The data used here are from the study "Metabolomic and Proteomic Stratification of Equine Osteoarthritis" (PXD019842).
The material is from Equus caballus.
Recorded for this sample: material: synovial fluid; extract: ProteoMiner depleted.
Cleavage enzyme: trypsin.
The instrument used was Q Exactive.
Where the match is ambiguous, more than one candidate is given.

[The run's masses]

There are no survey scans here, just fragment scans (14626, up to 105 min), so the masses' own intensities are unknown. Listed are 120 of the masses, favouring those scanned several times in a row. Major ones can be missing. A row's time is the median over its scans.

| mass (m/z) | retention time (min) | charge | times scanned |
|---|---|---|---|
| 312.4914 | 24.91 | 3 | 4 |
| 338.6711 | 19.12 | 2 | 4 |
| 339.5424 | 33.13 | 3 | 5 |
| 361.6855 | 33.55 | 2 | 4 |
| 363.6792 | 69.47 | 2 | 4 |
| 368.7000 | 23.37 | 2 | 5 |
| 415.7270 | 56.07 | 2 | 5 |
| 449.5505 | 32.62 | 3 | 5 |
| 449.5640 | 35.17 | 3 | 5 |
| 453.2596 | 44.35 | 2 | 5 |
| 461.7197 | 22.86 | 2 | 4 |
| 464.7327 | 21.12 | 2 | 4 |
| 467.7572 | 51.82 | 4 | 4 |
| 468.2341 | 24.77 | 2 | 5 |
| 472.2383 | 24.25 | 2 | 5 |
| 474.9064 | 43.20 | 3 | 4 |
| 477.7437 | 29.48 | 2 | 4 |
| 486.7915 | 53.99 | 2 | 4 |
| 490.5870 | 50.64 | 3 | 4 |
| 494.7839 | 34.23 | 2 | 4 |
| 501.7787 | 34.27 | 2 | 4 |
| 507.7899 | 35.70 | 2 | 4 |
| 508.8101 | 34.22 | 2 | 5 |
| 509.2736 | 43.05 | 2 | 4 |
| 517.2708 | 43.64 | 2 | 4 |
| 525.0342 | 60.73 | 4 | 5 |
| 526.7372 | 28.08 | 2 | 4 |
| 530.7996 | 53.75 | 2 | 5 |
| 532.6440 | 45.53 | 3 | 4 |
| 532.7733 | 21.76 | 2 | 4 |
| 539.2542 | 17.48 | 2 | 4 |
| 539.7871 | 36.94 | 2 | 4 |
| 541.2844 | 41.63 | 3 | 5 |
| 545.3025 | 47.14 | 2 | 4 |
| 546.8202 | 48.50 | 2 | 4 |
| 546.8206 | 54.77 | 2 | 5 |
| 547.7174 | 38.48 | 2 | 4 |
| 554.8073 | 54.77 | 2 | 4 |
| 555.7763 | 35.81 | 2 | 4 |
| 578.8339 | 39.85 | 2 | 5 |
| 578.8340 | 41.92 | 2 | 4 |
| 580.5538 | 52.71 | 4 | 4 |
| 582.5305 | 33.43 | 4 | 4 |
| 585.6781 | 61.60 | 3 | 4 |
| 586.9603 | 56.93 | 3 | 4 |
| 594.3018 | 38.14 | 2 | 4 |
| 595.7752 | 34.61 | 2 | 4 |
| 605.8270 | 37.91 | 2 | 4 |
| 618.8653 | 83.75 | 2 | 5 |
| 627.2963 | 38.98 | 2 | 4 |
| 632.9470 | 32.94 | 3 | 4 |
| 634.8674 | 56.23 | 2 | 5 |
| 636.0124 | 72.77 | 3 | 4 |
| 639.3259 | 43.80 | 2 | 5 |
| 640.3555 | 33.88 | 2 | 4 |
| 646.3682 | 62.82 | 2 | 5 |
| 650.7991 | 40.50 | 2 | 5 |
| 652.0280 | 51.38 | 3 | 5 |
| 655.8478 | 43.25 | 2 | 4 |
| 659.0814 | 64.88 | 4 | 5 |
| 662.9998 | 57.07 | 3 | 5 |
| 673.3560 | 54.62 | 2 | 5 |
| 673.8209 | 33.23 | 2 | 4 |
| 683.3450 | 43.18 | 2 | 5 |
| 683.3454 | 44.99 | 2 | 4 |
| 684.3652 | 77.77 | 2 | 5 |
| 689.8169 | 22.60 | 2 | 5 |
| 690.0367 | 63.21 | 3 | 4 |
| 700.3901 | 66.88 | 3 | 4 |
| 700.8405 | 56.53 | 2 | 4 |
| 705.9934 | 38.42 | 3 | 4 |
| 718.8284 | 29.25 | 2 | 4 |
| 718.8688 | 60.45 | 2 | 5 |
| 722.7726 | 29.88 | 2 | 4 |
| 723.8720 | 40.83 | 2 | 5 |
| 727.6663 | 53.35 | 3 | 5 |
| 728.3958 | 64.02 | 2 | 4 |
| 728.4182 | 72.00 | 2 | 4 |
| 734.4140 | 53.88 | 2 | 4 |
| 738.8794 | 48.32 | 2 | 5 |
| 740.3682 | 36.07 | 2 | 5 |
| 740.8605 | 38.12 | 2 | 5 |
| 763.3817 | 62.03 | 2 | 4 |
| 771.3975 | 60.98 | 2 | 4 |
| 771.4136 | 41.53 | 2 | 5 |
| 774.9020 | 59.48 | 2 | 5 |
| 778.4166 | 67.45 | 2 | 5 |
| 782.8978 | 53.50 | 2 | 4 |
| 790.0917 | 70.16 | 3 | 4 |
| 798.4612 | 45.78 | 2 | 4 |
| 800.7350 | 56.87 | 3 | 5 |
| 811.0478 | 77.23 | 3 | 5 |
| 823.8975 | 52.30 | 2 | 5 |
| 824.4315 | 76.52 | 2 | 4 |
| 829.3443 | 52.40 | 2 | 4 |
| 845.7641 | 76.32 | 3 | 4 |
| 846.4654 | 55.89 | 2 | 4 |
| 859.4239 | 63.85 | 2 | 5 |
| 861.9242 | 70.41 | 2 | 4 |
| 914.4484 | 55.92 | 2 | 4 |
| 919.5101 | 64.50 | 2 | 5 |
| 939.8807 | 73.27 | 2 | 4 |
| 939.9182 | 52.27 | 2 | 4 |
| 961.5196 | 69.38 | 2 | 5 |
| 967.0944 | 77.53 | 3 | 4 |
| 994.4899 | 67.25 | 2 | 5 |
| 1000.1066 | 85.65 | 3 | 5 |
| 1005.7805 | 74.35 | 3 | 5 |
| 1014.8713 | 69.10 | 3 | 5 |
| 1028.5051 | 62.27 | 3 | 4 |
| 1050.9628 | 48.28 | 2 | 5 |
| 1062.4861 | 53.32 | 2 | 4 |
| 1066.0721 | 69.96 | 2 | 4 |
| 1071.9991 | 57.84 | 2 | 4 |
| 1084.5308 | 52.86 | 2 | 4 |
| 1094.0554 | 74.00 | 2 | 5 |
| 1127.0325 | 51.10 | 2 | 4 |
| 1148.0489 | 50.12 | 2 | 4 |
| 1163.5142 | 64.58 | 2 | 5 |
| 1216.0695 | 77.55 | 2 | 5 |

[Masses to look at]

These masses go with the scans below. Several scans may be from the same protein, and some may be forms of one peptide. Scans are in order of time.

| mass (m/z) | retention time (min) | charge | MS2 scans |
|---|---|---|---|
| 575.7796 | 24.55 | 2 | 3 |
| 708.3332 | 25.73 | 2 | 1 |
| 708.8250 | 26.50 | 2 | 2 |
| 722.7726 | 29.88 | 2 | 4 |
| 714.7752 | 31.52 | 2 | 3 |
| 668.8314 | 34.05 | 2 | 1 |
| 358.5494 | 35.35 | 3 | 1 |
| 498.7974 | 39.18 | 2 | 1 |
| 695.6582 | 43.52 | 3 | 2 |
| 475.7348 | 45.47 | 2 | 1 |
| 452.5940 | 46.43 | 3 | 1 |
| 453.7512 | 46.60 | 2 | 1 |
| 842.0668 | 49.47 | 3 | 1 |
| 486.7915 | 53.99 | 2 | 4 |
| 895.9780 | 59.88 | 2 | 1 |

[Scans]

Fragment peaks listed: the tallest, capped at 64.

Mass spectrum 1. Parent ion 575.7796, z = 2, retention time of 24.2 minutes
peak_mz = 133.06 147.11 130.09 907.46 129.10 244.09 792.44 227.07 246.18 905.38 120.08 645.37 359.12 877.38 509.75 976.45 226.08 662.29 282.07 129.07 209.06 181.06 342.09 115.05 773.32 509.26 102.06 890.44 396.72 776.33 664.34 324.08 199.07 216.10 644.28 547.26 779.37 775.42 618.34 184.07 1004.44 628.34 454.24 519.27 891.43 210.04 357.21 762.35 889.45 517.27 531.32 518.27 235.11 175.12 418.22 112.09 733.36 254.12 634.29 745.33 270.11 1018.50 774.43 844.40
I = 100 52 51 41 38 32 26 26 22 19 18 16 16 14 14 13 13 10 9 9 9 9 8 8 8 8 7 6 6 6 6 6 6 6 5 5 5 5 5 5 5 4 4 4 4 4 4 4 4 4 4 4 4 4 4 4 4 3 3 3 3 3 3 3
What each peak is:
immonium E 102.06
immonium R-NH3 112.09
immonium F 120.08
y1-H2O 129.10
y1-NH3 130.09
y1 147.11
a2 216.10
b2-H2O 226.08
b2-NH3 227.07
b2 244.09
y2 246.18
b3-NH3 342.09
y3-H2O 357.21
b3 359.12
y6++ 396.72
int(FNR) 418.22
y7++ 454.24
y8-H2O++ 509.26
y8-NH3++ 509.75
y8++ 518.27
y4 531.32
int(FNRE) 547.26
y5-NH3 628.34
y5 645.37
y6-H2O 774.43
y6-NH3 775.42
b6 776.33
y6 792.44
a7 877.38
y7-H2O 889.45
y7-NH3 890.44
b7 905.38
y7 907.46
a8 976.45
b8 1004.44
y8-NH3 1018.50
Call: DQDFNREVK
Est. probability: 99%
Other candidates: n/a

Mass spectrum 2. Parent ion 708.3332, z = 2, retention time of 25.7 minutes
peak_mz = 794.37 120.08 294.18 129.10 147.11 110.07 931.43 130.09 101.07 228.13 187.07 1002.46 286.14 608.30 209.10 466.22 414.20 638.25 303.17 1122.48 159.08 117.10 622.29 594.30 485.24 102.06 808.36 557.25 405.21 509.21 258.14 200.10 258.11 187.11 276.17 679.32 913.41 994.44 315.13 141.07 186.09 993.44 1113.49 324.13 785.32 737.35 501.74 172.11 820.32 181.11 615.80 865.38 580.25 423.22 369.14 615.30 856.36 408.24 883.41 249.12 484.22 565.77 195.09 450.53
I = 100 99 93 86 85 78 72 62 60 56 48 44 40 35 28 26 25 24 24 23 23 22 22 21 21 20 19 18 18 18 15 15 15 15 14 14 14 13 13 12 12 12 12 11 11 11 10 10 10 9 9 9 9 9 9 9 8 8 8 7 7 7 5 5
What each peak is:
immonium Q 101.07
immonium E 102.06
immonium H 110.07
immonium F 120.08
y1-H2O 129.10
y1-NH3 130.09
y1 147.11
a2 159.08
int(QA-CO) 172.11
int(AH-CO) 181.11
int(GQ) 186.09
b2 187.07
int(HG) 195.09
int(QA) 200.10
int(AH) 209.10
int(VQ) 228.13
int(QE) 258.11
a3 258.14
y2-H2O 276.17
b3 286.14
y2 294.18
int(EGQ) 315.13
int(HGE) 324.13
y3-H2O 405.21
b4 414.20
y3 423.22
y8++ 466.22
b5 485.24
y9++ 501.74
y10-NH3++ 557.25
y10++ 565.77
a6 594.30
y5 608.30
y11++ 615.30
y11++ M+1 615.80
b6 622.29
b7 679.32
y6 737.35
y7 794.37
b8 808.36
b9 865.38
y8-H2O 913.41
y8 931.43
b10 993.44
b10 M+1 994.44
y9 1002.46
y10-NH3 1113.49
b11 1122.48
Call: ADVQAHGEGQEFK
Est. probability: 99%
Other candidates: n/a

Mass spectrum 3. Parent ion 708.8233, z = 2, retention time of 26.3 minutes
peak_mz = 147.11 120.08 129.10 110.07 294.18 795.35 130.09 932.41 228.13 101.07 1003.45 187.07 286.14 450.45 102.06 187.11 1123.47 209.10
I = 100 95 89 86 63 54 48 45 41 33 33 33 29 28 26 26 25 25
Relative to scan 2, this peptide measures about 0.98 Da heavier. Recurring here: that scan's b2, b3, y1 and y2. Shifted by that mass: scan 2's b11 to 1123.47, y7 to 795.35, y8 to 932.41, y9 to 1003.45.
What each peak is:
immonium Q 101.07
immonium E 102.06
immonium H 110.07
immonium F 120.08
y1-H2O 129.10
y1-NH3 130.09
y1 147.11
b2 187.07
int(AH) 209.10
int(VQ) 228.13
b3 286.14
y2 294.18
y7 795.35
y8 932.41
y9 1003.45
b11 1123.47
Call: ADVQAHGEGQ[+0.9840]EFK
Est. probability: 90%
Other candidates: n/a

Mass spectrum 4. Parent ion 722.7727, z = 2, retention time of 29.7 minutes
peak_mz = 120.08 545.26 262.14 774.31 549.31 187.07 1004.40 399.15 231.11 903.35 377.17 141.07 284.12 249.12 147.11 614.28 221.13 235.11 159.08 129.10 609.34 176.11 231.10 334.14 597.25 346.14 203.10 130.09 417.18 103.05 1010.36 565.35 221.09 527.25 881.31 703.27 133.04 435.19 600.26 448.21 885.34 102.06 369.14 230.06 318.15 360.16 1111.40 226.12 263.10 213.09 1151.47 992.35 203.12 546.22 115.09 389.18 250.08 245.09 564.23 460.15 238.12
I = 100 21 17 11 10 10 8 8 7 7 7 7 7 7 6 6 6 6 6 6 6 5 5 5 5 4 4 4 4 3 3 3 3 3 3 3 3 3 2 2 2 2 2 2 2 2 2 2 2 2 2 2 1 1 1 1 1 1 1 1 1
What each peak is:
immonium E 102.06
immonium F 120.08
y1-H2O 129.10
y1-NH3 130.09
immonium C(cam) 133.04
y1 147.11
a2 159.08
b2 187.07
int(TE-CO) 203.10
int(TE-H2O) 213.09
int(FT-CO) 221.13
int(TE) 231.10
int(FT-H2O) 231.11
int(DF-CO) 235.11
int(FT) 249.12
y2 262.14
int(DF) 263.10
b3 334.14
y3 377.17
b4-H2O 417.18
b4 435.19
y4 448.21
int(C[+57.0215]P[+15.9949]AD) 460.15
b5-H2O 546.22
b5 564.23
y6-H2O 703.27
y7 881.31
y8-H2O 992.35
y8 1010.36
y9 1111.40
Call: ADFTEC[+57.0215]C[+57.0215]P[+15.9949]ADDK
Est. probability: 90%
Other candidates: n/a

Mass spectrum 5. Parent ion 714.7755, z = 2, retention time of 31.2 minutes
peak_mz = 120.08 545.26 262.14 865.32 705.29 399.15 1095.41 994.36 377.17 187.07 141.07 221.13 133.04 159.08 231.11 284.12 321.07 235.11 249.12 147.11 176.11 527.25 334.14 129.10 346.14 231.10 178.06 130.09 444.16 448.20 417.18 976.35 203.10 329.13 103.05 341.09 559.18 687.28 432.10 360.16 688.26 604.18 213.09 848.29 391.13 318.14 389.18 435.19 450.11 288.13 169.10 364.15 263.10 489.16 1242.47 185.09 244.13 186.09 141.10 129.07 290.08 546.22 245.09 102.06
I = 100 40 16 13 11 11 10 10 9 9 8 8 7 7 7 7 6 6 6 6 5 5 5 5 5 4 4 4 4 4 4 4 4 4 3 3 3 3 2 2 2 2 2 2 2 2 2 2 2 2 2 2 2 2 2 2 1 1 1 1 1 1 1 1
Compared with scan 4, the neutral mass is about 15.99 Da lighter. Shared peaks include scan 4's b2, b3, b4, y1, y2, y3 and y4. Shifted by that mass: scan 4's y7 to 865.32, y8 to 994.36, y9 to 1095.41.
What each peak is:
immonium E 102.06
immonium F 120.08
y1-H2O 129.10
y1-NH3 130.09
immonium C(cam) 133.04
int(PA-CO) 141.10
y1 147.11
a2 159.08
int(PA) 169.10
b2 187.07
int(TE-CO) 203.10
int(TE-H2O) 213.09
int(FT-CO) 221.13
int(TE) 231.10
int(FT-H2O) 231.11
int(DF-CO) 235.11
y2-H2O 244.13
int(FT) 249.12
y2 262.14
int(DF) 263.10
int(PAD) 284.12
int(EC[+57.0215]) 290.08
int(C[+57.0215]C[+57.0215]) 321.07
int(C[+57.0215]PA) 329.13
b3 334.14
int(DFT-H2O) 346.14
int(DFT) 364.15
y3 377.17
int(TEC[+57.0215]) 391.13
int(PADD) 399.15
b4-H2O 417.18
int(EC[+57.0215]C[+57.0215]-H2O) 432.10
b4 435.19
int(C[+57.0215]PAD) 444.16
y4 448.20
int(EC[+57.0215]C[+57.0215]) 450.11
int(C[+57.0215]C[+57.0215]PA) 489.16
y5-H2O 527.25
y5 545.26
b5-H2O 546.22
y6-H2O 687.28
y6-NH3 688.26
y6 705.29
y7-NH3 848.29
y7 865.32
y8-H2O 976.35
y8 994.36
y9 1095.41
y10 1242.47
Call: ADFTEC[+57.0215]C[+57.0215]PADDK
Est. probability: 99%
Other candidates: n/a

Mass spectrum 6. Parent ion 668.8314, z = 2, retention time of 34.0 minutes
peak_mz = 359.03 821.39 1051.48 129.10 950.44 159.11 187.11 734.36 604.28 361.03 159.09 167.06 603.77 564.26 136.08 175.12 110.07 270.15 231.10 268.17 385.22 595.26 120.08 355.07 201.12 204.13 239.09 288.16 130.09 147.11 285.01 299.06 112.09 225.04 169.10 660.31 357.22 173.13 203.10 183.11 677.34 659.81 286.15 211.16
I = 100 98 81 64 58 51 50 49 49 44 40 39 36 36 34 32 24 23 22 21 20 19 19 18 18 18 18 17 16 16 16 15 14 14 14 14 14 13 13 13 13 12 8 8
What each peak is:
immonium R-NH3 112.09
a2 159.11
b2-H2O 169.10
y1 175.12
b2 187.11
b3-H2O 268.17
int(SVT-H2O) 270.15
y2-NH3 286.15
int(SVT) 288.16
y4 564.26
y5 677.34
y6 734.36
y7 821.39
y8 950.44
y9 1051.48
Call: VSVTQ[+0.9840]SGLTC[+57.0215]QR
Est. probability: 99%
Other candidates: n/a

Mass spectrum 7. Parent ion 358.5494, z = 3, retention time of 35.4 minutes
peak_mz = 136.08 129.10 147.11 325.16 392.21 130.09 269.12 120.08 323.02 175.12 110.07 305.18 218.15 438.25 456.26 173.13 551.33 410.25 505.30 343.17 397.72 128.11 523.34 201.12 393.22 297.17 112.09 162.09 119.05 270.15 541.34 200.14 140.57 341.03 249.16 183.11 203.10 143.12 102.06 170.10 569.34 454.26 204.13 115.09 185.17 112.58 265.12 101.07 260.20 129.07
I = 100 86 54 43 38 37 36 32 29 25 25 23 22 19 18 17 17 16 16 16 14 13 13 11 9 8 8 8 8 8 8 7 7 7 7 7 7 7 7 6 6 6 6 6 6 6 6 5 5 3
What each peak is:
immonium E 102.06
immonium R-NH3 112.09
y1-H2O 129.10
y1-NH3 130.09
y1 147.11
y2-H2O 200.14
y2-NH3 201.12
y2 218.15
y3 305.18
b2-H2O 325.16
b2 343.17
y4 392.21
b3-H2O 438.25
b3 456.26
y5 505.30
a4 541.34
b4-H2O 551.33
b4 569.34
Call: [+57.0215]-ERILLSSAK
Est. probability: 50%
Other candidates: E[+57.0215]RILLSSAK, 20%
The doubt is over which residue is modified.

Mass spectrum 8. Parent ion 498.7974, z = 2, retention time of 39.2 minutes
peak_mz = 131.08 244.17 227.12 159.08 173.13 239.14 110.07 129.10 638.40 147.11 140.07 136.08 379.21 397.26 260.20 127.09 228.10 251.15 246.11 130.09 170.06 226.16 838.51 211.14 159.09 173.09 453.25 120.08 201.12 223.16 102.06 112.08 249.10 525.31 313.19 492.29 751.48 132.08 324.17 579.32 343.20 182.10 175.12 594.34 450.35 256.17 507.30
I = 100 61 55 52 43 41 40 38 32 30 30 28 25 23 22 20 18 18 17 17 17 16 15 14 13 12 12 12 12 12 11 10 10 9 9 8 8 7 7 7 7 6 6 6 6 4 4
What each peak is:
immonium H 110.07
y1-H2O 129.10
y1-NH3 130.09
a2 131.08
y1 147.11
b2 159.08
b3-H2O 228.10
b3 246.11
y2 260.20
int(LQH) 379.21
y3 397.26
int(ILQH) 492.29
y4-H2O 507.30
y4 525.31
y5 638.40
y6 751.48
y7 838.51
Call: SASILQHLK
Est. probability: 99%
Other candidates: n/a

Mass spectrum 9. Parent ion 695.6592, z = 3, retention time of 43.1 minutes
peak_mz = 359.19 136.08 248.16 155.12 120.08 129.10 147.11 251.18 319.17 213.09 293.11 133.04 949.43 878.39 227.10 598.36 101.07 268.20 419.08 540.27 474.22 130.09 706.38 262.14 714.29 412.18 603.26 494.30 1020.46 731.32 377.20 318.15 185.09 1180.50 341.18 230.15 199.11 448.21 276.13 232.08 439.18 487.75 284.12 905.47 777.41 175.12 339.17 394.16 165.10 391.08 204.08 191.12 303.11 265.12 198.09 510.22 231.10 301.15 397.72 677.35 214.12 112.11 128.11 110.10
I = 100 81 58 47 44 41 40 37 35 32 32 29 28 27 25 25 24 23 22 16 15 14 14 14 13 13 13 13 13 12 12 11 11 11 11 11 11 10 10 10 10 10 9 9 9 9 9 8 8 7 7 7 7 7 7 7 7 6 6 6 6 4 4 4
What each peak is:
immonium Q 101.07
a1 112.11
immonium F 120.08
y1-H2O 129.10
y1-NH3 130.09
immonium C(cam) 133.04
y1 147.11
b2-NH3 251.18
y2 262.14
b2 268.20
int(PDA) 284.12
int(C[+57.0215]AA) 303.11
y3-H2O 341.18
y3 359.19
int(PDAQ) 412.18
int(PEPD) 439.18
y4 474.22
b4 494.30
int(PEPDA) 510.22
y5 603.26
b6 706.38
y6-NH3 714.29
y6 731.32
b7 777.41
y7 878.39
b8 905.47
y8 949.43
y9 1020.46
y10 1180.50
Call: [+26.0157]-LKPEPDAQC[+57.0215]AAFQEDPDK
Est. probability: 90%
Other candidates: n/a

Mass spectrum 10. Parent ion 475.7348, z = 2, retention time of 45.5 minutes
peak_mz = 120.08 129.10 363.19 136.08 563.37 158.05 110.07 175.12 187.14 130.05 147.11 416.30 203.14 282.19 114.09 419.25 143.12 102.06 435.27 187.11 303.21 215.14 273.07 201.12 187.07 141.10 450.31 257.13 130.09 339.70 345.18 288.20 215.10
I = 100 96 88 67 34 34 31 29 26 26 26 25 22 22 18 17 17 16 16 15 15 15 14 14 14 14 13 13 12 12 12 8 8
What each peak is:
immonium F 120.08
a1 130.05
b1 158.05
y1 175.12
b2 273.07
y4++ 282.19
y2 303.21
y5++ 339.70
y3 416.30
y4 563.37
Call: [+42.0106]-DDDFLKR
Est. probability: 99%
Other candidates: n/a

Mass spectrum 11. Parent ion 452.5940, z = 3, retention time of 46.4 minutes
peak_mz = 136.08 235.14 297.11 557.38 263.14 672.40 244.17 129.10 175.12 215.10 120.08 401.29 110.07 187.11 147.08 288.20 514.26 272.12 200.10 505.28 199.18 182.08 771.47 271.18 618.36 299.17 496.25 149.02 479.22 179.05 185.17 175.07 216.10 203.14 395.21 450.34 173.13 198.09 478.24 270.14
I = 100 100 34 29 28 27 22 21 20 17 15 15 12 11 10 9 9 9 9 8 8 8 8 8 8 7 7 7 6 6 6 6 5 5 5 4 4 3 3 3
What each peak is:
y1 175.12
b2 200.10
a3 271.18
int(VDG) 272.12
y2 288.20
b3 299.17
b4-H2O 395.21
y3 401.29
b5-H2O 496.25
b5 514.26
y5 557.38
y6 672.40
y7 771.47
Call: QAVNTAVDGVIIR
Est. probability: 99%
Other candidates: n/a

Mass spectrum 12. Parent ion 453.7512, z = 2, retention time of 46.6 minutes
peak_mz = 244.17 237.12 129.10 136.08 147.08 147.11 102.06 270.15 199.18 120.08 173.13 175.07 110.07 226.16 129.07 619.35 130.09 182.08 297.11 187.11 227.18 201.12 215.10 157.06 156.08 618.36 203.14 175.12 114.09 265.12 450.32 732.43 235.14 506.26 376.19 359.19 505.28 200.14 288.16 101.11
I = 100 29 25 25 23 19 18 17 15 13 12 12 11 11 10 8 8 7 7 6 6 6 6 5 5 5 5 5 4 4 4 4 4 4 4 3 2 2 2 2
What each peak is:
immonium K 101.11
immonium F 120.08
y1-H2O 129.10
y1-NH3 130.09
a2 147.08
y1 147.11
b2-H2O 157.06
int(SL-CO) 173.13
b2 175.07
int(LL-CO) 199.18
int(SL) 201.12
y2-H2O 226.16
int(LL) 227.18
y2 244.17
b3-H2O 270.15
b3 288.16
y3 359.19
int(LFN[+0.9840]) 376.19
y4 506.26
y5 619.35
y6 732.43
Call: SSLLFN[+0.9840]PK
Est. probability: 99%
Other candidates: n/a

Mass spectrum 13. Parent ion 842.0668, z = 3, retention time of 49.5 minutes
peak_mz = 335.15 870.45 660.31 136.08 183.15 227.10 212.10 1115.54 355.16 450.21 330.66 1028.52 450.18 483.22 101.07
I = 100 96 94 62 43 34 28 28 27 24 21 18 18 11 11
What each peak is:
immonium Q 101.07
immonium Y 136.08
int(PN) 212.10
int(PE) 227.10
y5++ 330.66
y2 335.15
int(PEQ) 355.16
y3 450.18
int(PEQQ) 483.22
y5 660.31
y7 870.45
y9 1028.52
y10 1115.54
Call: GPTPNYAPEPEQQSGTPLPIDC[+57.0215]R
Est. probability: 90%
Other candidates: n/a

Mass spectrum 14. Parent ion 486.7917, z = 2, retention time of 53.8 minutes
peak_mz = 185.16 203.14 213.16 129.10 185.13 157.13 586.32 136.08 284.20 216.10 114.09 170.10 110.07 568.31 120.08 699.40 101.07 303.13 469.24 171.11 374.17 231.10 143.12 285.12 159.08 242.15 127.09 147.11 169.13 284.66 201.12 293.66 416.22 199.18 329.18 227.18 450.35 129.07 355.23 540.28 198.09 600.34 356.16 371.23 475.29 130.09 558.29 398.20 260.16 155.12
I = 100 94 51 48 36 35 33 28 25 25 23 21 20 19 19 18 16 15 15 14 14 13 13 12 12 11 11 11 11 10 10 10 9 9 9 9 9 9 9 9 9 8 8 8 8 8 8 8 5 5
What each peak is:
immonium Q 101.07
y2-H2O 185.13
a2 185.16
y2 203.14
b2 213.16
b3 284.20
int(SSQ-H2O) 285.12
int(SSQ) 303.13
int(SQL) 329.18
b4 371.23
int(ASSQ) 374.17
int(SSQL) 416.22
b6-H2O 568.31
b6 586.32
b7 699.40
Call: LVASSQLALA
Est. probability: 99%
Other candidates: n/a

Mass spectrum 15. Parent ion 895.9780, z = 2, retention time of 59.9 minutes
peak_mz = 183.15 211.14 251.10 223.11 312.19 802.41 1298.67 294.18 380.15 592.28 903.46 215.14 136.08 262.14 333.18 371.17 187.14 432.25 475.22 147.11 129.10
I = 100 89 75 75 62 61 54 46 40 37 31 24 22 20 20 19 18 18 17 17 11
What each peak is:
y1-H2O 129.10
immonium Y 136.08
y1 147.11
a2 183.15
int(LT-CO) 187.14
b2 211.14
int(LT) 215.14
int(SY-CO) 223.11
int(SY) 251.10
y2 262.14
b3-H2O 294.18
b3 312.19
y3 333.18
int(PIC[+57.0215]) 371.17
y4 432.25
y5 592.28
y7 802.41
y8 903.46
Call: PLTLNSYVTPIC[+57.0215]VADK
Est. probability: 99%
Other candidates: n/a

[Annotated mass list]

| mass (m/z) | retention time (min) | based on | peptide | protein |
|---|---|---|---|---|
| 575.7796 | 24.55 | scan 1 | DQDFNREVK | Prothrombin (F7BFJ1) |
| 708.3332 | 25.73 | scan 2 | ADVQAHGEGQEFK | ITIH1 |
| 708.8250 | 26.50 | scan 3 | ADVQAHGEGQ[+0.9840]EFK | ITIH1 |
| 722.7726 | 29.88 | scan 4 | ADFTEC[+57.0215]C[+57.0215]P[+15.9949]ADDK | ALB |
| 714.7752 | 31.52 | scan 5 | ADFTEC[+57.0215]C[+57.0215]PADDK | ALB |
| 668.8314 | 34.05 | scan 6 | VSVTQ[+0.9840]SGLTC[+57.0215]QR | PLG |
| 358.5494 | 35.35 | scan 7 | [+57.0215]-ERILLSSAK (only a guess) | ALB, if the peptide is right |
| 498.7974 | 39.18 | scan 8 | SASILQHLK | Coagulation factor IX (F6RFT9) |
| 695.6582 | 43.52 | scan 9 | [+26.0157]-LKPEPDAQC[+57.0215]AAFQEDPDK | ALB |
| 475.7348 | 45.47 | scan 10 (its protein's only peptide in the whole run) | [+42.0106]-DDDFLKR | CCDC93 (rests on one peptide) |
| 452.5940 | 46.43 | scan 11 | QAVNTAVDGVIIR | ITIH1 |
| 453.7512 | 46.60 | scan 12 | SSLLFN[+0.9840]PK | CLU |
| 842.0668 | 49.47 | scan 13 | GPTPNYAPEPEQQSGTPLPIDC[+57.0215]R | C9 |
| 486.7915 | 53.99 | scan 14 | LVASSQLALA | ALB |
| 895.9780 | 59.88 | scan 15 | PLTLNSYVTPIC[+57.0215]VADK | Coagulation factor IX (F6RFT9) |

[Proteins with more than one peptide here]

- Scans 2, 3 and 11: 2 peptides of Inter-alpha-trypsin inhibitor heavy chain H1 (ITIH1, A0A9L0S1S1). These scans cover residues 41-53 and 524-536 of its 908 residues.
- Scans 4, 5, 9 and 14: 3 peptides of Albumin (ALB, P35747). These scans cover residues 139-156, 186-197 and 598-607 of its 607 residues. Scan 7 may belong here too.
- Scans 8 and 15: 2 peptides of Coagulation factor IX (F9, F6RFT9). These scans cover residues 320-335 and 361-369 of its 457 residues.